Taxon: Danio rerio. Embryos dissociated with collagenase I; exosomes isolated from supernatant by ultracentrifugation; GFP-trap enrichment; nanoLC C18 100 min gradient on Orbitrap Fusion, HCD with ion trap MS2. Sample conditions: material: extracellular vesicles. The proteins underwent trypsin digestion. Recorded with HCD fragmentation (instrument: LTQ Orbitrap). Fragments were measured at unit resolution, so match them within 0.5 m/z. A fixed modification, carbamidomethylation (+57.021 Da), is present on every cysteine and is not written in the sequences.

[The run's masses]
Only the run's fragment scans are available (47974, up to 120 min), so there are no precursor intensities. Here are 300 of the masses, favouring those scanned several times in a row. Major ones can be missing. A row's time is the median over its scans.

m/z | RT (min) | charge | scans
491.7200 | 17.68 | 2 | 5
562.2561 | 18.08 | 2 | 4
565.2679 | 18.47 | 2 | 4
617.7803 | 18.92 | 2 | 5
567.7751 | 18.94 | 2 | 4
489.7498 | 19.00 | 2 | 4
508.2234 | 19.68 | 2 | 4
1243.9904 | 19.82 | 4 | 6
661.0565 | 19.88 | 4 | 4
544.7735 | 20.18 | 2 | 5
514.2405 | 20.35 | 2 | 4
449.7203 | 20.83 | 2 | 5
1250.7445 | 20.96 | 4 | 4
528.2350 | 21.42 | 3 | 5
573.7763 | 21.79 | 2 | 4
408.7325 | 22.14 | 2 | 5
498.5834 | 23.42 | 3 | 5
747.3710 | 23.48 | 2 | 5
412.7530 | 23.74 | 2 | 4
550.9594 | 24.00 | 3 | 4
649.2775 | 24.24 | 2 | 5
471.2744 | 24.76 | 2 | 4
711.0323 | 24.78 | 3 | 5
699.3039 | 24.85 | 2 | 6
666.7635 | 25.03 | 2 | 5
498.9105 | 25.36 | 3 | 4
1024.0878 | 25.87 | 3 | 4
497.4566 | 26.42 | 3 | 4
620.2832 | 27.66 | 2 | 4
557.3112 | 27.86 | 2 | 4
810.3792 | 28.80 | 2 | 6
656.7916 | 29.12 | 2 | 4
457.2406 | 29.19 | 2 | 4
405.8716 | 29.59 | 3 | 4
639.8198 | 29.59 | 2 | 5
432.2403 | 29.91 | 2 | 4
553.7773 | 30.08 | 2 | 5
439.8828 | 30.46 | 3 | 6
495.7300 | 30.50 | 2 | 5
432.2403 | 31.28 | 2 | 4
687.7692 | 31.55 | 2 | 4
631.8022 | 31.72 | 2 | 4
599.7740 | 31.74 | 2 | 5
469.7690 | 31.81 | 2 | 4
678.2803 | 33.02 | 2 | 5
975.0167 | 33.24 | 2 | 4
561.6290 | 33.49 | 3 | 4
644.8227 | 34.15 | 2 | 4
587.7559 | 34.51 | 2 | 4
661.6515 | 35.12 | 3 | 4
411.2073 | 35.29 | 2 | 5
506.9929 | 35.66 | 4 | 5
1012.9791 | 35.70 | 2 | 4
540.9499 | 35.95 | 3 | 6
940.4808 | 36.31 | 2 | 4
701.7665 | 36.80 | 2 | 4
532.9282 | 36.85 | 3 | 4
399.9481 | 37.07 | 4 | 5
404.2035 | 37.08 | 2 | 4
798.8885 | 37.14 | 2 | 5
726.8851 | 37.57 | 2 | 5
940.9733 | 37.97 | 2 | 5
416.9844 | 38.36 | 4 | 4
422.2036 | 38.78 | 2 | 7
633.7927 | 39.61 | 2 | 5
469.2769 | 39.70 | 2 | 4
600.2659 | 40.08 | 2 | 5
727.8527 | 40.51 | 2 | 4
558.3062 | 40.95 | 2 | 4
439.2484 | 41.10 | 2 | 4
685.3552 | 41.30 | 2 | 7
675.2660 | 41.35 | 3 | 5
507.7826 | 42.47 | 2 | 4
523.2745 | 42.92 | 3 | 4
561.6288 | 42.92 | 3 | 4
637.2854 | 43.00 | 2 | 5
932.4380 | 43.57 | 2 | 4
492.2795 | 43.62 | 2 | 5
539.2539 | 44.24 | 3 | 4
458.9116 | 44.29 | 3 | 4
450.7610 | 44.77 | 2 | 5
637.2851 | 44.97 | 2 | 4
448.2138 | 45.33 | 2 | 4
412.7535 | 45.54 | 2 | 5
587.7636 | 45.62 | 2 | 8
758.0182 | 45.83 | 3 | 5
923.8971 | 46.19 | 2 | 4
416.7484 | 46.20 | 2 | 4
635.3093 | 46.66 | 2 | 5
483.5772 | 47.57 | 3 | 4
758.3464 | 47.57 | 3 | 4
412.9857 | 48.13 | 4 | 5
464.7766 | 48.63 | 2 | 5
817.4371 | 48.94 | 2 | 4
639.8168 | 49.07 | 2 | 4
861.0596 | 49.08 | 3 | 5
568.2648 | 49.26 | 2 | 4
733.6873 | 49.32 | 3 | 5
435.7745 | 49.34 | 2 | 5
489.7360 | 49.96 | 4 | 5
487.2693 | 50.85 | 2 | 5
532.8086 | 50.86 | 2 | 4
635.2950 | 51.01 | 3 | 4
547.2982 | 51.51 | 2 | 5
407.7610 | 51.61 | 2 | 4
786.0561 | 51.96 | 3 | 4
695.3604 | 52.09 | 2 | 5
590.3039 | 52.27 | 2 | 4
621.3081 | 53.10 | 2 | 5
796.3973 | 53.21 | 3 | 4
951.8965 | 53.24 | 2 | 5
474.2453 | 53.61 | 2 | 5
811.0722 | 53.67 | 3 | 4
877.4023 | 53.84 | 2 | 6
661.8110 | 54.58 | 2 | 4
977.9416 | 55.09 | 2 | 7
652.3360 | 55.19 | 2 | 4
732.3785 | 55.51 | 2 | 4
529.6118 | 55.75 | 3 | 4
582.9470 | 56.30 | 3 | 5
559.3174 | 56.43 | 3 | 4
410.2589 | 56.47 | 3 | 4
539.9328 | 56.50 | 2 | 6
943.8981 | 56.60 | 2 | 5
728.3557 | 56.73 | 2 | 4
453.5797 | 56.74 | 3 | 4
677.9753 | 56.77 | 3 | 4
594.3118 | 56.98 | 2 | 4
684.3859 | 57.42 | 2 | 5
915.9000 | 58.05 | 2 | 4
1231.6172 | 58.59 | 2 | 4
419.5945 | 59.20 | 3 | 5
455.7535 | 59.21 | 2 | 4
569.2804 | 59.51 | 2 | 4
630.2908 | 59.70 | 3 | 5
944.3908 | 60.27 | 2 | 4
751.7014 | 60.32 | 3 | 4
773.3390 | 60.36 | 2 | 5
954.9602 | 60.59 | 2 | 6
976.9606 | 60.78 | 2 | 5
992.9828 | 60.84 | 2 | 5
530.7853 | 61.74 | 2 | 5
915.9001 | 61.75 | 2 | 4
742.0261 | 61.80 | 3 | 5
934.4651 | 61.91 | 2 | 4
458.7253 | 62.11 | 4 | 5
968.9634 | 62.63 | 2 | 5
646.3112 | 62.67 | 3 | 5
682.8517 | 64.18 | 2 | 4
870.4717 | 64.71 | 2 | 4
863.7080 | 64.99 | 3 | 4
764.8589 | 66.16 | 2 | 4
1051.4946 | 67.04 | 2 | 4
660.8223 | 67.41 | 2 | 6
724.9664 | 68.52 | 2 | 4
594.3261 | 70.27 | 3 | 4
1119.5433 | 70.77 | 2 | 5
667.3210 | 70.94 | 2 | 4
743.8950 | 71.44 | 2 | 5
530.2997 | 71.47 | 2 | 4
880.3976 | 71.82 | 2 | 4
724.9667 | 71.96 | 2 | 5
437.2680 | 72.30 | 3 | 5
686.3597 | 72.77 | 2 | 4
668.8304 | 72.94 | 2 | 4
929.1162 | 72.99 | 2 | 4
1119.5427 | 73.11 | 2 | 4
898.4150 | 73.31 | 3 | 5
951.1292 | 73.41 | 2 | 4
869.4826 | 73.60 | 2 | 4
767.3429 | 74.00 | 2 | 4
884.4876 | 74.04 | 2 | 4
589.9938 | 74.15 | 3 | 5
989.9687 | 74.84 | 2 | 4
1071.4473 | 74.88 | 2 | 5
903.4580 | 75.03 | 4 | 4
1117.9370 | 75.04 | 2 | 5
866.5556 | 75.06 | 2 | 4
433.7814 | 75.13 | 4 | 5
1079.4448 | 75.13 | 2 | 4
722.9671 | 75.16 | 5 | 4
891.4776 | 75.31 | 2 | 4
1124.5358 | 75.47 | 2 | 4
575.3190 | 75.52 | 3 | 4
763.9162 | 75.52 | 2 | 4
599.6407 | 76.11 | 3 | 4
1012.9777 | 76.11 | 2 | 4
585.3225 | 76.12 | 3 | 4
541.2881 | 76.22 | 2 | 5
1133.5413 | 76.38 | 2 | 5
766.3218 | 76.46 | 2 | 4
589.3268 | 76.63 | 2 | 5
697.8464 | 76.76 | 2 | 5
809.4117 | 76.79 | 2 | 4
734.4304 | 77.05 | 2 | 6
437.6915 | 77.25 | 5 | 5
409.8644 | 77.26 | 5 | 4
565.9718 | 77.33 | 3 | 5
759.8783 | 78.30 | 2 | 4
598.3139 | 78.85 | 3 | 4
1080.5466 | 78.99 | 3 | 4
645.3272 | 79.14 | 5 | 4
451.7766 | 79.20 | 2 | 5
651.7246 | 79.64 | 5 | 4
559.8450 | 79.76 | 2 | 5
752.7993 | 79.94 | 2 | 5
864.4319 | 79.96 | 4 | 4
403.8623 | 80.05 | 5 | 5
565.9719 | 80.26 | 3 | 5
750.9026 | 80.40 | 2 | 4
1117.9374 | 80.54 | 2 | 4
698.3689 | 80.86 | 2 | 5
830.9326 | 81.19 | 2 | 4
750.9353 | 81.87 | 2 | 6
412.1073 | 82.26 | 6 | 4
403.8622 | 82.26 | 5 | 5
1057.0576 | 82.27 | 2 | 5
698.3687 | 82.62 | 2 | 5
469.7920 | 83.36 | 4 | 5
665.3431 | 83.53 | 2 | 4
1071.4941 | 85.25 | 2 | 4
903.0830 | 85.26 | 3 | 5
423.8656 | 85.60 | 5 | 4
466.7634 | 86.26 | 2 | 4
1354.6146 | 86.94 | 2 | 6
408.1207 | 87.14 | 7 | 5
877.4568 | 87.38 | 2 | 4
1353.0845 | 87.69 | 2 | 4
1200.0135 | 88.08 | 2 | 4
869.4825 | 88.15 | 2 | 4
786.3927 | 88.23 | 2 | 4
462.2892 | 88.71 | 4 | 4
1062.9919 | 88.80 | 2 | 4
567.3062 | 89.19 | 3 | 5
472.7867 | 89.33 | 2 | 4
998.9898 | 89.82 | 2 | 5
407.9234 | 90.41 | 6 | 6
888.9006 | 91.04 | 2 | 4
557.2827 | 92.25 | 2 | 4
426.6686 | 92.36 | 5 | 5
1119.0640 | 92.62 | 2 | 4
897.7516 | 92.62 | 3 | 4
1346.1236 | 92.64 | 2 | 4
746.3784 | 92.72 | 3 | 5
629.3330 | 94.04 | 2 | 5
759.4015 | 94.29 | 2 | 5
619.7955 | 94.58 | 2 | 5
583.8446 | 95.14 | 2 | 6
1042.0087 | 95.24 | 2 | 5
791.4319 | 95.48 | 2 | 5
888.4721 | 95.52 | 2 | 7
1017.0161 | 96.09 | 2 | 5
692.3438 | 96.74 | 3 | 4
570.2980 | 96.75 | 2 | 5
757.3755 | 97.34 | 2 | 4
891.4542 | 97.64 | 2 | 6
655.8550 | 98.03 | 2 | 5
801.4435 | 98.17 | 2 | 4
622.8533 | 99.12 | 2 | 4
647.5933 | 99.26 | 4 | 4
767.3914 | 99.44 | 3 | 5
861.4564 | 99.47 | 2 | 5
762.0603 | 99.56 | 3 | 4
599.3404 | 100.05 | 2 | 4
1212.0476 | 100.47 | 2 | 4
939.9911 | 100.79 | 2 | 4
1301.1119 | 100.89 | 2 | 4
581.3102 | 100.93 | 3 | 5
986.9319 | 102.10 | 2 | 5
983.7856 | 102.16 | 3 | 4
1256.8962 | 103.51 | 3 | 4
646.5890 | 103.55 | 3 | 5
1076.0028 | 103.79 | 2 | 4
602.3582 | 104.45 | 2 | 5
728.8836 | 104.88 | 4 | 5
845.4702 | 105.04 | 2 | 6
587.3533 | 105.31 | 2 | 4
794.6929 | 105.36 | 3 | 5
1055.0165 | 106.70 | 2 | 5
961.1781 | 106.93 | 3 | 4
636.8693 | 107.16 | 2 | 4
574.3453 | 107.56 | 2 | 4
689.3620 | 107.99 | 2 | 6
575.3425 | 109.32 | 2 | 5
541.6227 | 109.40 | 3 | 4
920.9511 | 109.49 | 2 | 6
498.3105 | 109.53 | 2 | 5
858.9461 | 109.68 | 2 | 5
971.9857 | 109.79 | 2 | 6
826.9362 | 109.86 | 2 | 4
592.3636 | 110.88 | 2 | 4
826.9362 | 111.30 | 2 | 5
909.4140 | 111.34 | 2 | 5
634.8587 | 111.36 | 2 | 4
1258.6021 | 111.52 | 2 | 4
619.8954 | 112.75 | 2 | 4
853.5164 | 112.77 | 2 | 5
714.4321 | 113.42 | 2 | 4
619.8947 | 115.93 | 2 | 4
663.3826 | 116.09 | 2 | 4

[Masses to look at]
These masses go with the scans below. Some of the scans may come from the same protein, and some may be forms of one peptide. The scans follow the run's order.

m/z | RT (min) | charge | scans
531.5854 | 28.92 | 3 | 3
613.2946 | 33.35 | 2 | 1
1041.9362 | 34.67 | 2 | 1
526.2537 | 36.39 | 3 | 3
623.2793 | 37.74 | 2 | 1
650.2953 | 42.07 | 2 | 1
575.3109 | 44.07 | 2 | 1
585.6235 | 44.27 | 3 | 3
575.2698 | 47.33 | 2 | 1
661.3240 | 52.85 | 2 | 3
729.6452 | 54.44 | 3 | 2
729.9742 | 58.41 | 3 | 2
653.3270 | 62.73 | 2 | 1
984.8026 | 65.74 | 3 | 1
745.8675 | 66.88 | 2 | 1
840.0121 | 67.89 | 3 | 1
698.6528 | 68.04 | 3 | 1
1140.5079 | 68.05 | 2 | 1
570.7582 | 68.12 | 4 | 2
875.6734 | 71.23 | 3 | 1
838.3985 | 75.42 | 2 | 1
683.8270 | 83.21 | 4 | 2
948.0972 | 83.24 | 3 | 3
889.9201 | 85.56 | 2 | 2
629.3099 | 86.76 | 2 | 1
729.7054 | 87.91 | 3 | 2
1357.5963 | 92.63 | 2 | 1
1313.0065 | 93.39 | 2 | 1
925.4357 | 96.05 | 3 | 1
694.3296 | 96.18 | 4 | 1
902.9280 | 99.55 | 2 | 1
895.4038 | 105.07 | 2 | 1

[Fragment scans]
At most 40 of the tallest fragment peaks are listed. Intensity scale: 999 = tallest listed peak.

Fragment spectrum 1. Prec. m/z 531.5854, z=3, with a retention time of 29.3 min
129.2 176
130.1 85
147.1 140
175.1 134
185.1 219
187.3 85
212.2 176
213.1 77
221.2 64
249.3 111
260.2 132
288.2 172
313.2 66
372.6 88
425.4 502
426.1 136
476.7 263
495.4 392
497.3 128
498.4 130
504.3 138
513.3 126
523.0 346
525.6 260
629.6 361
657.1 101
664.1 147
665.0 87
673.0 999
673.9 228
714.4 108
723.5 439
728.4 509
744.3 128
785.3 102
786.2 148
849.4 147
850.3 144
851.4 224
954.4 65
Fragment annotation:
175.1,y1 +R
426.1,y3 +NH
497.3,y4 +A
657.1,y5 +C
744.3,y6 +S
372.6,y6^2
954.4,y8 +PI
629.6,y10^2 +FR
673.0,y11^2 +S
723.5,y12^2 +T
849.4,b7
425.4,b7^2
714.4,y12-H2O^2
221.2,a2
525.6,parent-H2O^3
Rank 1: M(ox)TSFRPISCANHR (confidence 99%)
Source protein: Beta-crystallin A4 (cryba4, Q52JI7)

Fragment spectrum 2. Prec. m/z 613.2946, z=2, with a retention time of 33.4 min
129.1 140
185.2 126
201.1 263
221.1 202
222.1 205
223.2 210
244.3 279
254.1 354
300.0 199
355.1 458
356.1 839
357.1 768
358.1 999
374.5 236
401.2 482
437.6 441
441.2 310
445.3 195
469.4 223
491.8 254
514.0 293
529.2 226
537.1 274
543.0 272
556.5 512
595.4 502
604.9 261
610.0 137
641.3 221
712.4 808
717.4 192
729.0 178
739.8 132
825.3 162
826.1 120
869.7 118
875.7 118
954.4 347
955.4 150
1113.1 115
Fragment annotation:
441.2,y3 +HER
641.3,y5 +AE
712.4,y6 +A
825.3,y7 +I
954.4,y8 +E
201.1,b2 +(ac)-AS
401.2,b4 +AE
254.1,b3-H2O
955.4,y8+i
Rank 1: (ac)-ASAEIAAEHER (confidence 99%)
Source protein: Exocyst complex component 6B isoform X1 (exoc6b, A0AC58G0F1)

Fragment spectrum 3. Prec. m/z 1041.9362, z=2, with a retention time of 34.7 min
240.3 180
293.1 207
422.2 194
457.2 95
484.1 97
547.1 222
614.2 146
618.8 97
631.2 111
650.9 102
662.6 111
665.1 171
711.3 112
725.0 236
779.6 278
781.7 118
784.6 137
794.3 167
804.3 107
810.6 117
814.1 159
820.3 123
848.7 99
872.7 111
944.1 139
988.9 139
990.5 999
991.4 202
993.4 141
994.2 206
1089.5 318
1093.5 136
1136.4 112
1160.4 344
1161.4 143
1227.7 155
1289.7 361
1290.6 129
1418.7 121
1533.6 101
Fragment annotation:
547.1,y5
804.3,y7 +EQ
990.5,y9 +GE
1089.5,y10 +V
1160.4,y11 +A
1289.7,y12 +E
1418.7,y13 +E
1533.6,y14 +D
293.1,b2 +YE
422.2,b3 +E
665.1,b5 +QD
794.3,b6 +E
1093.5,b9 +EAV
991.4,y9+i
1161.4,y11+i
1290.6,y12+i
Rank 1: YEEQDEEAVGEEQDGVEK (confidence 99%)
Source protein: Solute carrier family 13 (Sodium-dependent dicarboxylate transporter), member 2 (slc13a2, Q6P3L2)

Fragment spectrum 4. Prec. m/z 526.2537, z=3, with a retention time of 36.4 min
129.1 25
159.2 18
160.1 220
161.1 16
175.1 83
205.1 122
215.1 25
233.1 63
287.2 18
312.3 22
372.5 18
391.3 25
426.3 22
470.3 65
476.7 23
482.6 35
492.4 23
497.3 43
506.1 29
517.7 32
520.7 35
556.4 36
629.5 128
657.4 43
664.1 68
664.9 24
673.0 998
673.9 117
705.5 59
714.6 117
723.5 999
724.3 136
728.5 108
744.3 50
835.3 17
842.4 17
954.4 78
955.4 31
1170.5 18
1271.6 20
Compared with scan 1, this peptide measures about 16.00 Da lighter. Shared peaks include that scan's y3, y4, y5, y6, y8, y10^2, y11^2 and y12^2.
Fragment annotation:
175.1,y1 +R
426.3,y3 +NH
497.3,y4 +A
657.4,y5 +C
744.3,y6 +S
954.4,y8 +PI
629.5,y10^2 +FR
673.0,y11^2 +S
723.5,y12^2 +T
482.6,y12^3
233.1,b2 +MT
714.6,y12-H2O^2
215.1,b2-H2O
205.1,a2
955.4,y8+i
Rank 1: MTSFRPISCANHR (confidence 99%)
Source protein: Beta-crystallin A4 (cryba4, Q52JI7)

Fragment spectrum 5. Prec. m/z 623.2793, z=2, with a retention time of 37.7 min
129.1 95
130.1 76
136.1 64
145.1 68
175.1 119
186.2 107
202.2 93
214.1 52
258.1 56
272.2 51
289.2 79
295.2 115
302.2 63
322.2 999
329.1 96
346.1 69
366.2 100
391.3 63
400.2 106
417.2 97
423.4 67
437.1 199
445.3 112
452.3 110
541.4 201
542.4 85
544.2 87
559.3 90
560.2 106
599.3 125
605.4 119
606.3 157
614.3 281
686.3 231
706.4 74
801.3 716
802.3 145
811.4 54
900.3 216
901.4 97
Fragment annotation:
175.1,y1 +R
289.2,y2 +N
452.3,y3 +Y
599.3,y4 +F
686.3,y5 +S
801.3,y6 +D
900.3,y7 +V
145.1,b2 +SG
346.1,b4 +SN
445.3,b5 +V
560.2,b6 +D
272.2,y2-NH3
214.1,b3-H2O
329.1,b4-NH3
417.2,a5
614.3,parent-H2O^2
136.1,immonium Y
802.3,y6+i
901.4,y7+i
Rank 1: SGSNVDSFYNR (confidence 99%)
Source protein: V-type proton ATPase subunit a (tcirg1b, Q7ZVM7)

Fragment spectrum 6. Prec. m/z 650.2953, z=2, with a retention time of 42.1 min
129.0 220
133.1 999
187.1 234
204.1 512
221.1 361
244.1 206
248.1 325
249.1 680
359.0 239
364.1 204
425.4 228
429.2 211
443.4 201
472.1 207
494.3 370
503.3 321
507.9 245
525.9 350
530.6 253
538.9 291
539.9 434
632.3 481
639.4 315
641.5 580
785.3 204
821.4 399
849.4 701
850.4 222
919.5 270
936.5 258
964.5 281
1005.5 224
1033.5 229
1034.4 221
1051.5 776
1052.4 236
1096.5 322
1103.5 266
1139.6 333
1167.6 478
Compared with scan 1, the neutral mass is about 293.16 Da lighter. The peaks in common include scan 1's b7 and b7^2. Shifted by that mass: that scan's y3 to 133.1 (y1 here), y4 to 204.1 (y2 here), y5 to 364.1 (y3 here).
Fragment annotation:
133.1,y1 +N
204.1,y2 +A
364.1,y3 +C
964.5,y8
1051.5,y9 +S
249.1,b2 +M(ox)T
639.4,b5 +SFR
849.4,b7 +PI
425.4,b7^2
936.5,b8 +S
1096.5,b9 +C
1167.6,b10 +A
187.1,y2-NH3
1033.5,y9-H2O
919.5,b8-NH3
221.1,a2
641.5,parent-H2O^2
850.4,b7+i
1052.4,y9+i
Rank 1: M(ox)TSFRPISCAN (confidence 99%)
Source protein: Beta-crystallin A4 (cryba4, Q52JI7)

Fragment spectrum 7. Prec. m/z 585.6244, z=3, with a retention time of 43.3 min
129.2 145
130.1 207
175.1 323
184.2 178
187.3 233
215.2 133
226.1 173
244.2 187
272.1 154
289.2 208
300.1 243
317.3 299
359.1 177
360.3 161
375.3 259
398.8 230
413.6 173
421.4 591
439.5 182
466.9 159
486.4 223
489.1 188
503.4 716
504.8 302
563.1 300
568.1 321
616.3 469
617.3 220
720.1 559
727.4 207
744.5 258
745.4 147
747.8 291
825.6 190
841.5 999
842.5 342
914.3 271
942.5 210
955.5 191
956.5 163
Fragment annotation:
175.1,y1 +R
375.3,y3 +SI
503.4,y4 +Q
616.3,y5 +I
744.5,y6 +Q
841.5,y7 +P
421.4,y7^2
942.5,y8 +T
720.1,y13^2
317.3,b2 +NW(ox)
914.3,b8
727.4,y6-NH3
289.2,a2
300.1,b2-NH3 or b5^2
617.3,y5+i
745.4,y6+i
842.5,y7+i
Rank 1: NW(ox)GSHSQTPQIQSIR (confidence 75%)
Source protein: Crystallin, beta A1, like 1 (cryba1l1, A0A8M1N5I8), if the peptide is right

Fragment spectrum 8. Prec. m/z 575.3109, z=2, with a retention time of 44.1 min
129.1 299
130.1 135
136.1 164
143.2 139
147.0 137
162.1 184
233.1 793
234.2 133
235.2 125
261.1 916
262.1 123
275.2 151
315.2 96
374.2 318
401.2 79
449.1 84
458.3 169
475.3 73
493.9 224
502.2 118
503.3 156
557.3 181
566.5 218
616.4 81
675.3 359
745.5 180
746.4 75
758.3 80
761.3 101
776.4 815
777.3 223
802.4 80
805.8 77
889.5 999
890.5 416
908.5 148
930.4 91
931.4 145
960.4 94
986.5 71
Fragment annotation:
147.0,y1 +K
275.2,y2 +K
503.3,y4 +EV
675.3,y6 +GD
776.4,y7 +T
889.5,y8 +L
960.4,y9 +A
261.1,b2 +(+26)-YA
475.3,b4 +LT
502.2,b9^2
129.1,y1-H2O
758.3,b7-H2O
986.5,b9-NH3
162.1,a1
233.1,a2
374.2,y3 or b3
566.5,parent-H2O^2
136.1,immonium Y
777.3,y7+i
890.5,y8+i
Rank 1: (+26)-YALTGDEVKK (confidence 70%)
Source protein: Small ribosomal subunit protein eS4 (rps4x, Q642H9), if the peptide is right

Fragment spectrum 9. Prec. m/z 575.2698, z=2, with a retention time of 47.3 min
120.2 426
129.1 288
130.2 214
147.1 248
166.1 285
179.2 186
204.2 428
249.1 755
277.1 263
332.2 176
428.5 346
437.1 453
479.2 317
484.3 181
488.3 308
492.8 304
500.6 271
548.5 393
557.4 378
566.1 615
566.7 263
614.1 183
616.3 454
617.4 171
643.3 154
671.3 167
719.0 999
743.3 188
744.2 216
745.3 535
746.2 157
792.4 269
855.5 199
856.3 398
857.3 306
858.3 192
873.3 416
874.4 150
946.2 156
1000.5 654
Fragment annotation:
147.1,y1 +K
204.2,y2 +G
332.2,y3 +Q
479.2,y4 +F
616.3,y5 +H
745.3,y6 +E
873.3,y7 +Q
437.1,y7^2
277.1,b2 +FE
671.3,b5 +QEH
946.2,b7 +FQ
129.1,y1-H2O
855.5,y7-H2O
249.1,a2
643.3,a5
566.1,parent-H2O^2
617.4,y5+i
746.2,y6+i
874.4,y7+i
Rank 1: FEQEHFQGK (confidence 99%)
Source protein: Crystallin, beta A1, like 1 (cryba1l1, A0A8M1N5I8)

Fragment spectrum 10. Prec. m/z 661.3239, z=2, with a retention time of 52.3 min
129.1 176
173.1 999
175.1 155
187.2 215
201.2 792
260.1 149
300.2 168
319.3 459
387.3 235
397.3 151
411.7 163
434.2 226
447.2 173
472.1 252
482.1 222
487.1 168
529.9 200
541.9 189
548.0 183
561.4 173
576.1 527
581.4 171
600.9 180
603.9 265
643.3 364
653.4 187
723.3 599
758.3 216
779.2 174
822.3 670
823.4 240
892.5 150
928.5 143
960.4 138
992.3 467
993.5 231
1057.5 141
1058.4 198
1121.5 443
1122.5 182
Fragment annotation:
175.1,y1 +R
319.3,y3 +GS
434.2,y4 +D
576.1,y6 +AA
723.3,y7 +M(ox)
822.3,y8 +V
411.7,y8^2
992.3,y10 +GI
1121.5,y11 +E
561.4,y11^2
201.2,b2 +TV
387.3,b4 +EG
482.1,b5-H2O
581.4,b6-H2O
173.1,a2
823.4,y8+i
993.5,y10+i
1122.5,y11+i
Rank 1: TVEGIVM(ox)AADGSR (confidence 99%)
Source protein: Uncharacterized protein wu:fc22b06 (wu:fc22b06, A0AC58IHX6)

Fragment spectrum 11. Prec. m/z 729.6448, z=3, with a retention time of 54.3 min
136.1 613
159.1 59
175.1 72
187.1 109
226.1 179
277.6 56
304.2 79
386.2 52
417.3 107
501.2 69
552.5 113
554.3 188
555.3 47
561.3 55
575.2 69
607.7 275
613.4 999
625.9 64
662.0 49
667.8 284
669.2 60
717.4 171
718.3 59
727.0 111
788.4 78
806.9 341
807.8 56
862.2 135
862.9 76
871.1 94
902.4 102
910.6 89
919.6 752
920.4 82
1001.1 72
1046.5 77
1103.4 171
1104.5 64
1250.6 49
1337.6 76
Fragment annotation:
175.1,y1 +R
304.2,y2 +E
417.3,y3 +I
554.3,y4 +H
277.6,y4^2
717.4,y5 +Y
788.4,y6 +A
902.4,y7 +N
1046.5,y9 +GS
1103.4,y10 +G
552.5,y10^2
1250.6,y11 +F
625.9,y11^2
1337.6,y12 +S
669.2,y12^2
806.9,y14^2 +CD
871.1,y15^2 +Q
919.6,y16^2 +P
613.4,y16^3
1001.1,y17^2 +Y
667.8,y17^3
187.1,b2 +GE
575.2,b5 +YPQ
910.6,y16-H2O^2
159.1,a2
727.0,y13^2 or b14-H2O^2
862.2,y15-H2O^2 or y15-NH3^2
136.1,immonium Y
555.3,y4+i
718.3,y5+i
1104.5,y10+i
Rank 1: GEYPQCDSFGGSNAYHIER (confidence 99%)
Source protein: Beta-crystallin A4 (cryba4, Q52JI7)

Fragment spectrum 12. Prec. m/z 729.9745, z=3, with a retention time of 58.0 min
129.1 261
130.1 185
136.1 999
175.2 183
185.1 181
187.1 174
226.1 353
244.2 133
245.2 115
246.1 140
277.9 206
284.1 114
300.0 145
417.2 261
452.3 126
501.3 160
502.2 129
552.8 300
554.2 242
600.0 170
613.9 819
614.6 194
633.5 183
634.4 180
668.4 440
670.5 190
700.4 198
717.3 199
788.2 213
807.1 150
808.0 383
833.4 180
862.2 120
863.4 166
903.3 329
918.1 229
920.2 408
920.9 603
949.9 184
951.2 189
Against scan 11, the neutral mass is about 0.99 Da heavier. Shared peaks include scan 11's y1, y3, y4, y5, y6, y10^2, y14^2 and y16^3.
Fragment annotation:
175.2,y1 +R
417.2,y3 +IE
554.2,y4 +H
717.3,y5 +Y
788.2,y6 +A
903.3,y7 +N(deam)
452.3,y7^2
552.8,y10^2 +GGS
807.1,y14^2
613.9,y16^3 +PQ
187.1,b2 +GE
600.0,b11^2
920.2,y16^2 or b8-NH3
136.1,immonium Y
Rank 1: GEYPQCDSFGGSN(deam)AYHIER (confidence 95%)
Source protein: Beta-crystallin A4 (cryba4, Q52JI7)

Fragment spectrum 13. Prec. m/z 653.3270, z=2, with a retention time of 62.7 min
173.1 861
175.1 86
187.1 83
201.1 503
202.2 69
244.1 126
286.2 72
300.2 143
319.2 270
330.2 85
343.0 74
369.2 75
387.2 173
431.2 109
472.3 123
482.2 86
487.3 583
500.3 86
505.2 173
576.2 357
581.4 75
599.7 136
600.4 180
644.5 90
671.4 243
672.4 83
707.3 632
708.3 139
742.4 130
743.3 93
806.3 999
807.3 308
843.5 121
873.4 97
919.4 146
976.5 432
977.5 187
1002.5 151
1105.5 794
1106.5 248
Relative to scan 10, the neutral mass is about 15.99 Da lighter. Recurring here: scan 10's b2, b4, y1, y3 and y6. Shifted by that mass: that scan's y7 to 707.3, y8 to 806.3, y10 to 976.5, y11 to 1105.5.
Fragment annotation:
175.1,y1 +R
319.2,y3 +GS
505.2,y5 +AD
576.2,y6 +A
707.3,y7 +M
806.3,y8 +V
919.4,y9 +I
976.5,y10 +G
1105.5,y11 +E
201.1,b2 +TV
330.2,b3 +E
387.2,b4 +G
500.3,b5 +I
244.1,y2-H2O
369.2,b4-H2O
482.2,b5-H2O
581.4,b6-H2O
173.1,a2
472.3,a5
644.5,parent-H2O^2
708.3,y7+i
807.3,y8+i
977.5,y10+i
1106.5,y11+i
Rank 1: TVEGIVMAADGSR (confidence 99%)
Source protein: Uncharacterized protein wu:fc22b06 (wu:fc22b06, A0AC58IHX6)

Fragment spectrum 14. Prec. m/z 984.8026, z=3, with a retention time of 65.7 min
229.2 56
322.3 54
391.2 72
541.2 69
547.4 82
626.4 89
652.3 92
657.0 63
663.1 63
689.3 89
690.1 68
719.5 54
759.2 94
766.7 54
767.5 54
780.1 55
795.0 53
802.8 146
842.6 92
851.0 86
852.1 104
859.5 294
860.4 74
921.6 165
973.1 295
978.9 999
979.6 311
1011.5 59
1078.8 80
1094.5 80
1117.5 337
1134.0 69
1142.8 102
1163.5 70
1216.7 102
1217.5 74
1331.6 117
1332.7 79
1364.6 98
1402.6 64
Fragment annotation:
391.2,y3 +SER
689.3,y6 +NAL
859.5,y8 +GI
1117.5,y10 +EE
1216.7,y11 +V
1331.6,y12 +D
1402.6,y13 +A
759.2,y14^2 +N
921.6,y17^2 +PNN
1078.8,y20^2 +GEK
1142.8,y21^2 +Q
1364.6,y25^2
652.3,b6-NH3
1094.5,b10-NH3
547.4,b10-H2O^2
802.8,b15-H2O^2 or b15-NH3^2
978.9,parent-H2O^3
860.4,y8+i
1217.5,y11+i
1332.7,y12+i
Rank 1: QPLDNTQGEKPNNNADVEEGINALSER (confidence 99%)
Source protein: Solute carrier family 13 (Sodium-dependent dicarboxylate transporter), member 2 (slc13a2, Q6P3L2)

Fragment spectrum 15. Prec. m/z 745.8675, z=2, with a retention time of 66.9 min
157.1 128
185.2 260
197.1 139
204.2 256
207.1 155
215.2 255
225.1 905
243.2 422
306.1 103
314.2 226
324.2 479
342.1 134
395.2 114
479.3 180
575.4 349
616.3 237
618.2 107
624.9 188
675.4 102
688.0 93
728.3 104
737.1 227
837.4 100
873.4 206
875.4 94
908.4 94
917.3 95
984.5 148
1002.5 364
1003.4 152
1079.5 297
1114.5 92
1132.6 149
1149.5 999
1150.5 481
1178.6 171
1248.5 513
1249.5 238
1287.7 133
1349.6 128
Against scan 9, the neutral mass is about 341.20 Da heavier. Recurring here: scan 9's y2, y4, y5 and y7. Shifted by that mass: that scan's b2 to 618.2 (b5 here), b7 to 1287.7 (b10 here).
Fragment annotation:
204.2,y2 +GK
479.3,y4 +FQ
616.3,y5 +H
873.4,y7 +QE
1002.5,y8 +E
1149.5,y9 +F
575.4,y9^2
1248.5,y10 +V
624.9,y10^2
1349.6,y11 +T
675.4,y11^2
243.2,b2 +(ac)-VT
342.1,b3 +V
618.2,b5 +FE
875.4,b7 +QE
1287.7,b10 +HFQ
1132.6,y9-NH3
225.1,b2-H2O
324.2,b3-H2O
215.2,a2
314.2,a3
728.3,b6-H2O or y6-NH3
984.5,y8-H2O or a8
737.1,parent-H2O^2
1003.4,y8+i
1150.5,y9+i
1249.5,y10+i
Rank 1: (ac)-VTVFEQEHFQGK (confidence 85%)
Source protein: Crystallin, beta A1, like 1 (cryba1l1, A0A8M1N5I8)

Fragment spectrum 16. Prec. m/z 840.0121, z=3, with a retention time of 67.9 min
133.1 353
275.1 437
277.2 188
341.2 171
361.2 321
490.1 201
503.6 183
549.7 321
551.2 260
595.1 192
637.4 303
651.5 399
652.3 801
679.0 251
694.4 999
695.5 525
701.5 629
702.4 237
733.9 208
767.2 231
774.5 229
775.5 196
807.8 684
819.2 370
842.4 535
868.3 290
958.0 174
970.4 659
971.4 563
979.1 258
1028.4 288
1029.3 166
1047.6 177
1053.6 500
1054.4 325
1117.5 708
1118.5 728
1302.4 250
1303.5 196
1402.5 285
Fragment annotation:
361.2,y3 +SVR
490.1,y4 +E
637.4,y5 +F
694.4,y6 +G
970.4,y8 +EF
1117.5,y9 +M(ox)
275.1,b2 +HH
551.2,b4 +EF
868.3,b7 +TSE
1028.4,b8 +C
595.1,b9^2 +C
1302.4,b10 +N
651.5,b10^2
701.5,b11^2 +V
695.5,y6+i
1029.3,b8+i
1303.5,b10+i
Rank 1: HHEFTSECCNVM(ox)EFGFESVR (confidence 99%)
Source protein: Beta-crystallin A4 (cryba4, Q52JI7)

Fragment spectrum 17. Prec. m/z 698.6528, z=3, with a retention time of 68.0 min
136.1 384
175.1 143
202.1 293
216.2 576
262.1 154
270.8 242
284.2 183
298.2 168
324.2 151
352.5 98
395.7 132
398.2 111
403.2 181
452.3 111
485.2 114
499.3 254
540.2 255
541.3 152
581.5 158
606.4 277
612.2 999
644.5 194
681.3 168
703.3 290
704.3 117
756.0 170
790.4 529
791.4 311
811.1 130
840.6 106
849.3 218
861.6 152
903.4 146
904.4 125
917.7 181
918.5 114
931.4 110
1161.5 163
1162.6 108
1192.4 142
Fragment annotation:
175.1,y1 +R
403.2,y3 +VE
202.1,y3^2
540.2,y4 +H
270.8,y4^2
703.3,y5 +Y
790.4,y6 +S
395.7,y6^2
903.4,y7 +L
452.3,y7^2
1161.5,y10 +SGN
581.5,y10^2
756.0,y13^2 +DAY
849.3,y14^2 +W
917.7,y15^2 +H
612.2,y15^3
398.2,b3 +YPH
681.3,b5-H2O
644.5,y16^3 or b11-NH3^2
136.1,immonium Y
704.3,y5+i
791.4,y6+i
1162.6,y10+i
Rank 1: YPHWDAYSGNLSYHVER (confidence 99%)
Source protein: Crystallin, beta A1, like 1 (cryba1l1, A0A8M1N5I8)

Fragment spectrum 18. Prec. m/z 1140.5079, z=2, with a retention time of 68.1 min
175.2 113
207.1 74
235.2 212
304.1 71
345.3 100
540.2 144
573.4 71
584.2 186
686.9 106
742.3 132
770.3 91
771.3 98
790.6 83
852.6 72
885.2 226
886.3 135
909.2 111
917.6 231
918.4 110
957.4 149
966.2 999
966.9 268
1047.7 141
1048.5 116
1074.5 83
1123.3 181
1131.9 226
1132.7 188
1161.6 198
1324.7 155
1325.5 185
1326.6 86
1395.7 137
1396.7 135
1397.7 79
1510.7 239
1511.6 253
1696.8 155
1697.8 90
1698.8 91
Against scan 17, the neutral mass is about 186.06 Da heavier. Recurring here: that scan's y1, y4, y10 and y15^2. Shifted by that mass: scan 17's b3 to 584.2 (b5 here).
Fragment annotation:
175.2,y1 +R
304.1,y2 +E
540.2,y4 +HV
1074.5,y9
1161.6,y10 +S
1324.7,y11 +Y
1395.7,y12 +A
1510.7,y13 +D
1696.8,y14 +W
917.6,y15^2 +H
966.2,y16^2 +P
1047.7,y17^2 +Y
584.2,b5
770.3,b6 +W
885.2,b7 +D
742.3,a6
1131.9,parent-H2O^2
886.3,b7+i
1396.7,y12+i
1511.6,y13+i
1697.8,y14+i
Rank 1: GEYPHWDAYSGNLSYHVER (confidence 99%)
Source protein: Crystallin, beta A1, like 1 (cryba1l1, A0A8M1N5I8)

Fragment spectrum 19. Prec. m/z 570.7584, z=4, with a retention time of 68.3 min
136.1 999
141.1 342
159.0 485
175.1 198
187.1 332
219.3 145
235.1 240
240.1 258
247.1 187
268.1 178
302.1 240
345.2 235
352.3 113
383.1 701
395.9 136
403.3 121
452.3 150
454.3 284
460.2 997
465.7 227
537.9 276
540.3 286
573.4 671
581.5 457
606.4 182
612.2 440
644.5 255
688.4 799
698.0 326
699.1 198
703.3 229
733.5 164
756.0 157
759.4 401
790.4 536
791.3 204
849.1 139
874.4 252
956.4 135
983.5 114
Against scan 17, the neutral mass is about 186.07 Da heavier. The peaks in common include that scan's y5, y6, y6^2, y7^2, y10^2, y13^2, y14^2 and y15^3.
Fragment annotation:
175.1,y1 +R
403.3,y3 +VE
540.3,y4 +H
703.3,y5 +Y
352.3,y5^2
790.4,y6 +S
395.9,y6^2
452.3,y7^2 +L
537.9,y9^2 +GN
581.5,y10^2 +S
756.0,y13^2 +DAY
849.1,y14^2 +W
612.2,y15^3 +H
644.5,y16^3 +P
187.1,b2 +GE
956.4,b8
136.1,immonium Y
159.0,immonium W
791.3,y6+i
Rank 1: GEYPHWDAYSGNLSYHVER (confidence 99%)
Source protein: Crystallin, beta A1, like 1 (cryba1l1, A0A8M1N5I8)

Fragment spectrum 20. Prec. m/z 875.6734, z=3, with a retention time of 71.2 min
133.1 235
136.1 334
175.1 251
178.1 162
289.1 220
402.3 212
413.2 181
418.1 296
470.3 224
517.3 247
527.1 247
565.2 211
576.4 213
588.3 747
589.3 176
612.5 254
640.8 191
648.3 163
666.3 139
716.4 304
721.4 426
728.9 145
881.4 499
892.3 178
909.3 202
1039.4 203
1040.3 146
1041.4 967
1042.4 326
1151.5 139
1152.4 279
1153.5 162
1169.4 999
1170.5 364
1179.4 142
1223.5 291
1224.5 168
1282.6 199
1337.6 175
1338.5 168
Fragment annotation:
175.1,y1 +R
402.3,y3 +NI
517.3,y4 +D
721.4,y6 +GF
881.4,y7 +C
1041.4,y8 +C
1282.6,y10 +IQ
289.1,b2 +CQ
418.1,b3 +E
565.2,b4 +F
666.3,b5 +T
909.3,b7 +NE
728.9,b11^2
1151.5,y9-H2O
1152.4,y9-NH3
648.3,b5-H2O
892.3,b7-NH3
1169.4,y9 or b18^2
1042.4,y8+i
1153.5,y9-NH3+i
Rank 1: CQEFTNECCNIQCCGFDNIR (confidence 99%)
Source protein: Crystallin, beta A1, like 1 (cryba1l1, A0A8M1N5I8)

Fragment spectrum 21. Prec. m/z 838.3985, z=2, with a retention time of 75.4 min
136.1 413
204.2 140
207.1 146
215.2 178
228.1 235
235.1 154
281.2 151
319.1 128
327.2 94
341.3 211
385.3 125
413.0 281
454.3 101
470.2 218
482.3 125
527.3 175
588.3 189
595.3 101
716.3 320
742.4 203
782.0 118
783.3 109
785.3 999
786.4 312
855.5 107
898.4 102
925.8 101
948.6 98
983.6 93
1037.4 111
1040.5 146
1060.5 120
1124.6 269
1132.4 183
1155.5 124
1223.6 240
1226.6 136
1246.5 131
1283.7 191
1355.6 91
Fragment annotation:
204.2,y2 +GK
319.1,y3 +D
482.3,y4 +Y
595.3,y5 +L
742.4,y6 +F
855.5,y7 +I
983.6,y8 +Q
1040.5,y9 +G
1155.5,y10 +D
1226.6,y11 +A
1283.7,y12 +G
235.1,b2 +YA
207.1,a2
Rank 1: YASAGADGQIFLYDGK (confidence 99%)
Source protein: WD repeat domain 1 (wdr1, Q7ZVQ3)

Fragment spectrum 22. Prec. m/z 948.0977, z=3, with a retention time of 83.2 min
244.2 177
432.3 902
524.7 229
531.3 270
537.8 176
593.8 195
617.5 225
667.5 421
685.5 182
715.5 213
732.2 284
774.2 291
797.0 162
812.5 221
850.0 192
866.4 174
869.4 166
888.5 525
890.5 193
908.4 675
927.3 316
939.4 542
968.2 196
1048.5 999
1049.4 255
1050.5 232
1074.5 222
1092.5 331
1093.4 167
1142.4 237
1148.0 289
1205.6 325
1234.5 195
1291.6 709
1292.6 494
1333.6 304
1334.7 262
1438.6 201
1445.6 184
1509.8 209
Fragment annotation:
432.3,y4
531.3,y5 +V
888.5,y8 +NNE
1048.5,y9 +C
524.7,y9^2
1234.5,y10 +W
1291.6,y11 +G
1438.6,y12 +M(ox)
1509.8,y13 +A
968.2,y17^2
908.4,b8
1092.5,b10 +PS
1205.6,b11 +L
1333.6,b12 +Q
667.5,b12^2
890.5,b8-H2O
1074.5,b10-H2O
1148.0,b20-NH3^2 or b20-H2O^2
1093.4,b10+i
1292.6,y11+i
Rank 1: KGELSDDYPSLQAM(ox)GWCNNEVGSLR (confidence 99%)
Source protein: Beta-crystallin A4 (cryba4, Q52JI7)

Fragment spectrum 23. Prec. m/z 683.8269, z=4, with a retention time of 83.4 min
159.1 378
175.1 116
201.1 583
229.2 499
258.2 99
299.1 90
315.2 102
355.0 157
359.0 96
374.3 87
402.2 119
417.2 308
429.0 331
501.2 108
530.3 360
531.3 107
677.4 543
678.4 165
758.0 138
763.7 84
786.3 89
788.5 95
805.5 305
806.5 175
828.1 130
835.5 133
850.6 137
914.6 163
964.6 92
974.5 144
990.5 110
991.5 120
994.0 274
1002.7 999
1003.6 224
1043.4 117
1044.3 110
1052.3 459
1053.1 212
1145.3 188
Fragment annotation:
175.1,y1 +R
417.2,y3 +LE
530.3,y4 +I
677.4,y5 +F
805.5,y6 +Q
990.5,y8 +GQ
828.1,y13^2
1002.7,y16^2 +GYE
1052.3,y17^2 +V
1145.3,y18^2 +W
763.7,y18^3
835.5,y21^3 +SGA
229.2,b2 +VE
786.3,b8
964.6,b17^2
788.5,y6-NH3
201.1,a2
159.1,immonium W
531.3,y4+i
678.4,y5+i
806.5,y6+i
Rank 1: VESGAWVGYEHHDFQGQQFILER (confidence 99%)
Source protein: Crystallin, beta A1, like 1 (cryba1l1, A0A8M1N5I8)

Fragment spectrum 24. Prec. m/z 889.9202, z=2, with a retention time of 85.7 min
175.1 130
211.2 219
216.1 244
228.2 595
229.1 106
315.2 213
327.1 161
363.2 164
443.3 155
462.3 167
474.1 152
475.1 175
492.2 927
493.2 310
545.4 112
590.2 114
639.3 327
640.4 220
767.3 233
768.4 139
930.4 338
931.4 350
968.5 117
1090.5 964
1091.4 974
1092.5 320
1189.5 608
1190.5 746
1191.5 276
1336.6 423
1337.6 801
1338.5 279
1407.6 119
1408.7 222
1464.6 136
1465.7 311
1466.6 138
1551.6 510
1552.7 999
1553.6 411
Fragment annotation:
175.1,y1 +R
492.2,y4 +PGY
639.3,y5 +F
767.3,y6 +Q
930.4,y7 +Y
1090.5,y8 +C
1189.5,y9 +V
1336.6,y10 +F
1407.6,y11 +A
1464.6,y12 +G
1551.6,y13 +S
228.2,b2 +VQ
315.2,b3 +S
443.3,b5 +GA
590.2,b6 +F
474.1,y4-H2O
475.1,y4-NH3
211.2,b2-NH3
493.2,y4+i
768.4,y6+i
Rank 1: VQSGAFVCYQFPGYR (confidence 99%)
Source protein: Beta-crystallin A4 (cryba4, Q52JI7)

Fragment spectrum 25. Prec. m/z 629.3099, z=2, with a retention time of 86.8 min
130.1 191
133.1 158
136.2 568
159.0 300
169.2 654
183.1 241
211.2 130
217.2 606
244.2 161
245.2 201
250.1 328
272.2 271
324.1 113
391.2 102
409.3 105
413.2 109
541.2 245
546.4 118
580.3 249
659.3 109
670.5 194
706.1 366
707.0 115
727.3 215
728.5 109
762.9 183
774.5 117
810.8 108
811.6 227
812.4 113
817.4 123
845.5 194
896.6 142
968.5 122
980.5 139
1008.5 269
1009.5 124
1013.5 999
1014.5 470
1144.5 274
Fragment annotation:
250.1,y2 +CA
413.2,y3 +Y
1013.5,y8
1144.5,y9 +M
245.2,b2 +LM
845.5,b7
1008.5,b8 +Y
217.2,a2
980.5,a8
136.2,immonium Y
1009.5,b8+i
1014.5,y8+i
Rank 1: LMSFRPIYCA (confidence 65%)
Source protein: Crystallin, beta A1, like 1 (cryba1l1, A0A8M1N5I8), if the peptide is right

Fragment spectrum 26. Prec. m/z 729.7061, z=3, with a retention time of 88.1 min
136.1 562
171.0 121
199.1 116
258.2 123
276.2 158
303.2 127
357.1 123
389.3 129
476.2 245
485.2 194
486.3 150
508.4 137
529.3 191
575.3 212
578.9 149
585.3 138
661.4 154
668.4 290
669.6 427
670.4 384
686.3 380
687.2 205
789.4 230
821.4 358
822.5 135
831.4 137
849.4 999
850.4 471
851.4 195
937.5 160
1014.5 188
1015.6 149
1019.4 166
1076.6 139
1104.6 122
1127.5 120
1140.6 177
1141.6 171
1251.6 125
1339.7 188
Fragment annotation:
276.2,y2 +EK
389.3,y3 +I
476.2,y4 +S
575.3,y5 +V
789.4,y7 +DV
1140.6,y10 +GFM(ox)
669.6,y12^2 +PT
357.1,b3 +VRT
585.3,b5 +DI
686.3,b6 +T
849.4,b7 +Y
1104.6,b10 +PTG
1251.6,b11 +F
258.2,y2-H2O
668.4,b6-H2O
831.4,b7-H2O
821.4,a7
136.1,immonium Y
687.2,b6+i
850.4,b7+i
Rank 1: VRTDITYPTGFM(ox)DVVSIEK (confidence 99%)
Source protein: Small ribosomal subunit protein eS4 (rps4x, Q642H9)

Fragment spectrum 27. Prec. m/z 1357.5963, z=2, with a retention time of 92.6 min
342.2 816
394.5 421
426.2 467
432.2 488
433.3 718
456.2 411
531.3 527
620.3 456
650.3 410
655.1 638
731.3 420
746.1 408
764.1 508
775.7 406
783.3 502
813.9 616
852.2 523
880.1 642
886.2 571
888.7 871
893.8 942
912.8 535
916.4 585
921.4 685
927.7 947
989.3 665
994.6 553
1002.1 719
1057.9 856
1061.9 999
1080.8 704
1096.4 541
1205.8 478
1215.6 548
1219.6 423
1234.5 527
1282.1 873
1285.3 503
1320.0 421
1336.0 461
Compared with scan 22, this peptide measures about 128.09 Da lighter. Shared peaks include that scan's y4, y5, y8 and y10.
Fragment annotation:
432.2,y4
531.3,y5 +V
888.7,y8 +NNE
1234.5,y10 +WC
Rank 1: GELSDDYPSLQAM(ox)GWCNNEVGSLR (confidence 60%)
Source protein: Beta-crystallin A4 (cryba4, Q52JI7), if the peptide is right

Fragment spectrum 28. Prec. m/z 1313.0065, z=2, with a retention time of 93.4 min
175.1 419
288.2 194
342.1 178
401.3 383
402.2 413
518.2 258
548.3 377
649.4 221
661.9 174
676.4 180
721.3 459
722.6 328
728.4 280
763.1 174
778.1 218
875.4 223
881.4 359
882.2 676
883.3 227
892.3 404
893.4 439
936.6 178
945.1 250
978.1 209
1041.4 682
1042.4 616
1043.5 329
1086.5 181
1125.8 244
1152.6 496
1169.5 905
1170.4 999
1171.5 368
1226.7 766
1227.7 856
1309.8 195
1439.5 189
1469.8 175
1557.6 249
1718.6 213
Same neutral mass as scan 20, at another charge, but 22 min later. Recurring here: that scan's y1, y3, y6, y7 and y8.
Fragment annotation:
175.1,y1 +R
288.2,y2 +I
402.2,y3 +N
721.3,y6 +GFD
881.4,y7 +C
1041.4,y8 +C
1169.5,y9 +Q
763.1,b6-NH3
892.3,b7-NH3
1439.5,b11-NH3
Rank 1: CQEFTNECCNIQCCGFDNIR (confidence 90%)
Source protein: Crystallin, beta A1, like 1 (cryba1l1, A0A8M1N5I8)

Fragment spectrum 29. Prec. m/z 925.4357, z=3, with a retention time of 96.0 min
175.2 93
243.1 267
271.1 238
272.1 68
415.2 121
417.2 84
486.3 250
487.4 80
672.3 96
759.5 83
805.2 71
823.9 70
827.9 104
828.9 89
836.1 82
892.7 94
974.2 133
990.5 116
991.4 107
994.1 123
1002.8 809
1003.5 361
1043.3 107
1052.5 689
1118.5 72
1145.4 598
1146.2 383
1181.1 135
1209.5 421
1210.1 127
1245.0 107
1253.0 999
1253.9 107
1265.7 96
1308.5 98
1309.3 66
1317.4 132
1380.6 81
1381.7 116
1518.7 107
Relative to scan 23, the neutral mass is about 42.01 Da heavier. Recurring here: scan 23's y1, y3, y8, y13^2, y16^2, y17^2 and y18^2. Shifted by that mass: that scan's b2 to 271.1.
Fragment annotation:
175.2,y1 +R
417.2,y3 +LE
990.5,y8
1118.5,y9 +Q
1265.7,y10 +F
1380.6,y11 +D
759.5,y12^2 +H
827.9,y13^2 +H
974.2,y15^2 +YE
1002.8,y16^2 +G
1052.5,y17^2 +V
1145.4,y18^2 +W
1209.5,y20^2 +GA
1253.0,y21^2 +S
1317.4,y22^2 +E
271.1,b2 +(ac)-VE
415.2,b4 +SG
486.3,b5 +A
672.3,b6 +W
243.1,a2
892.7,y14^2 or b15^2
487.4,b5+i
Rank 1: (ac)-VESGAWVGYEHHDFQGQQFILER (confidence 85%)
Source protein: Crystallin, beta A1, like 1 (cryba1l1, A0A8M1N5I8)

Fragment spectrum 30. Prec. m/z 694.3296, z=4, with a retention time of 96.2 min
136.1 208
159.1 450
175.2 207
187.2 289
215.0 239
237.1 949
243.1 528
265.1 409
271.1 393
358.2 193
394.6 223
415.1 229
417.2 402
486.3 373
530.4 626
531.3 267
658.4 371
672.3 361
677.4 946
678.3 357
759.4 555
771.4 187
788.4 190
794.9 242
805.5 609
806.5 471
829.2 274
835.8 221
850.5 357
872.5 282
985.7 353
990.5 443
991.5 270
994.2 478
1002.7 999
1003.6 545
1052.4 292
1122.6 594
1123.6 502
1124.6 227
Same neutral mass as scan 29, in a different charge state and at about the same time. Recurring here: scan 29's b5, b6, y1, y3, y8, y12^2, y16^2 and y17^2.
Fragment annotation:
175.2,y1 +R
417.2,y3 +LE
530.4,y4 +I
677.4,y5 +F
805.5,y6 +Q
990.5,y8 +GQ
759.4,y12^2
1002.7,y16^2
1052.4,y17^2 +V
835.8,y21^3
271.1,b2 +(ac)-VE
358.2,b3 +S
415.1,b4 +G
486.3,b5 +A
672.3,b6 +W
771.4,b7 +V
829.2,b14^2
985.7,b17^2 +QGQ
788.4,y6-NH3
243.1,a2
136.1,immonium Y
159.1,immonium W
531.3,y4+i
678.3,y5+i
Rank 1: (ac)-VESGAWVGYEHHDFQGQQFILER (confidence 90%)
Source protein: Crystallin, beta A1, like 1 (cryba1l1, A0A8M1N5I8)

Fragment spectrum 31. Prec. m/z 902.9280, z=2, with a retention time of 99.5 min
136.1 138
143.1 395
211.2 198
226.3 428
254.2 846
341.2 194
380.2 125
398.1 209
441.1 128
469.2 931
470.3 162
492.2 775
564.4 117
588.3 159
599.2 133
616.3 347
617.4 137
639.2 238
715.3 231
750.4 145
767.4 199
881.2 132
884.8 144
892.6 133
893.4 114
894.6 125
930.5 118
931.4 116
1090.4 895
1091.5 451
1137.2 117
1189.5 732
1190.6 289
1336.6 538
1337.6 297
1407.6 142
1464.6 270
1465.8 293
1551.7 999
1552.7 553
Against scan 24, this peptide measures about 26.02 Da heavier. Recurring here: that scan's y6, y7, y8, y9, y10, y11, y12 and y13. Shifted by that mass: that scan's b2 to 254.2, b3 to 341.2, b5 to 469.2, b6 to 616.3.
Fragment annotation:
492.2,y4
639.2,y5 +F
767.4,y6 +Q
930.5,y7 +Y
1090.4,y8 +C
1189.5,y9 +V
1336.6,y10 +F
1407.6,y11 +A
1464.6,y12 +G
1551.7,y13 +S
254.2,b2 +(+26)-VQ
341.2,b3 +S
398.1,b4 +G
469.2,b5 +A
616.3,b6 +F
715.3,b7 +V
380.2,b4-H2O
599.2,b6-NH3
226.3,a2
441.1,a5
588.3,a6
136.1,immonium Y
470.3,b5+i
617.4,b6+i
1091.5,y8+i
1190.6,y9+i
1337.6,y10+i
1465.8,y12+i
1552.7,y13+i
Rank 1: (+26)-VQSGAFVCYQFPGYR (confidence 85%)
Source protein: Beta-crystallin A4 (cryba4, Q52JI7)

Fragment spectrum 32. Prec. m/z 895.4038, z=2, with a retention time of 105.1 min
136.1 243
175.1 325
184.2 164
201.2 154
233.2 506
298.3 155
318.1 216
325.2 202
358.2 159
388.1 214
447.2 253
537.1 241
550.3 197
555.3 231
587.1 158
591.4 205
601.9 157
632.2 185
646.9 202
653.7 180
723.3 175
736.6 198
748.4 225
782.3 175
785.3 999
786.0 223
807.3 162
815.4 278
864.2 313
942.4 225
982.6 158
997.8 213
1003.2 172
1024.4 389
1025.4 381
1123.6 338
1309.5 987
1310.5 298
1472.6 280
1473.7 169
Fragment annotation:
175.1,y1 +R
550.3,y4 +FID
864.2,y6 +QW
1024.4,y7 +C
1123.6,y8 +V
1309.5,y10 +GE
1472.6,y11 +Y
785.3,y12^2 +P
318.1,b3 +GYP
136.1,immonium Y
1310.5,y10+i
1473.7,y11+i
Rank 1: GYPYGEVCQWFIDR (confidence 99%)
Source protein: Uncharacterized protein wu:fc22b06 (wu:fc22b06, A0AC58IHX6)

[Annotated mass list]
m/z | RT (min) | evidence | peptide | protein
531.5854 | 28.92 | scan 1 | M(ox)TSFRPISCANHR | cryba4
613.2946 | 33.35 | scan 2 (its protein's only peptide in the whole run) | (ac)-ASAEIAAEHER | exoc6b (rests on one peptide)
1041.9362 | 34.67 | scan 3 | YEEQDEEAVGEEQDGVEK | slc13a2
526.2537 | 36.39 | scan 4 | MTSFRPISCANHR | cryba4
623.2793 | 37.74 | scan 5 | SGSNVDSFYNR | tcirg1b
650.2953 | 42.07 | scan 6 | M(ox)TSFRPISCAN | cryba4
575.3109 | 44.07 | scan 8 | (+26)-YALTGDEVKK (uncertain) | rps4x, if the peptide is right
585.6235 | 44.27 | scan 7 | NW(ox)GSHSQTPQIQSIR (uncertain) | cryba1l1, if the peptide is right
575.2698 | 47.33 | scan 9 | FEQEHFQGK | cryba1l1
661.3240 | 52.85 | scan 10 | TVEGIVM(ox)AADGSR | wu:fc22b06
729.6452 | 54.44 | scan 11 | GEYPQCDSFGGSNAYHIER | cryba4
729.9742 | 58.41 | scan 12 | GEYPQCDSFGGSN(deam)AYHIER | cryba4
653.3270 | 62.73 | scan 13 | TVEGIVMAADGSR | wu:fc22b06
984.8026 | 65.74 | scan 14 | QPLDNTQGEKPNNNADVEEGINALSER | slc13a2
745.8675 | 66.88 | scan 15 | (ac)-VTVFEQEHFQGK | cryba1l1
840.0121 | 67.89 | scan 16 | HHEFTSECCNVM(ox)EFGFESVR | cryba4
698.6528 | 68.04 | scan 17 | YPHWDAYSGNLSYHVER | cryba1l1
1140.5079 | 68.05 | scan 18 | GEYPHWDAYSGNLSYHVER | cryba1l1
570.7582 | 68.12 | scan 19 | GEYPHWDAYSGNLSYHVER | cryba1l1
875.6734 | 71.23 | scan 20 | CQEFTNECCNIQCCGFDNIR | cryba1l1
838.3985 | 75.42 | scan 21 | YASAGADGQIFLYDGK | wdr1
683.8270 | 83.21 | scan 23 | VESGAWVGYEHHDFQGQQFILER | cryba1l1
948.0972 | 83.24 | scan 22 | KGELSDDYPSLQAM(ox)GWCNNEVGSLR | cryba4
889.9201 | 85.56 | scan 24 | VQSGAFVCYQFPGYR | cryba4
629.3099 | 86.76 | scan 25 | LMSFRPIYCA (uncertain) | cryba1l1, if the peptide is right
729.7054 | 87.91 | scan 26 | VRTDITYPTGFM(ox)DVVSIEK | rps4x
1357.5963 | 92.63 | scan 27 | GELSDDYPSLQAM(ox)GWCNNEVGSLR (uncertain) | cryba4, if the peptide is right
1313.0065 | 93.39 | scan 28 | CQEFTNECCNIQCCGFDNIR | cryba1l1
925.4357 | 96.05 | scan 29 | (ac)-VESGAWVGYEHHDFQGQQFILER | cryba1l1
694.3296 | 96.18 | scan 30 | (ac)-VESGAWVGYEHHDFQGQQFILER | cryba1l1
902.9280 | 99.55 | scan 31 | (+26)-VQSGAFVCYQFPGYR | cryba4
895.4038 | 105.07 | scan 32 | GYPYGEVCQWFIDR | wu:fc22b06

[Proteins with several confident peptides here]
- Scans 1, 4, 6, 11, 12, 16, 22, 24 and 31: 6 peptides of Beta-crystallin A4 (cryba4, Q52JI7). These scans cover residues 26-45, 72-103 and 119-158 of its 196 residues. Scan 27 may belong here too.
- Scans 3 and 14: 2 peptides of Solute carrier family 13 (Sodium-dependent dicarboxylate transporter), member 2 (slc13a2, Q6P3L2). These scans cover residues 194-220 and 408-425 of its 613 residues.
- Scans 9, 15, 17, 18, 19, 20, 23, 28, 29 and 30: 6 peptides of Crystallin, beta A1, like 1 (cryba1l1, A0A8M1N5I8). These scans cover residues 26-57 and 61-102 of its 208 residues. Scans 7 and 25 may belong here too.
- Scans 10, 13 and 32: 2 peptides of Uncharacterized protein wu:fc22b06 (wu:fc22b06, A0AC58IHX6). These scans cover residues 549-561 and 608-621 of its 882 residues.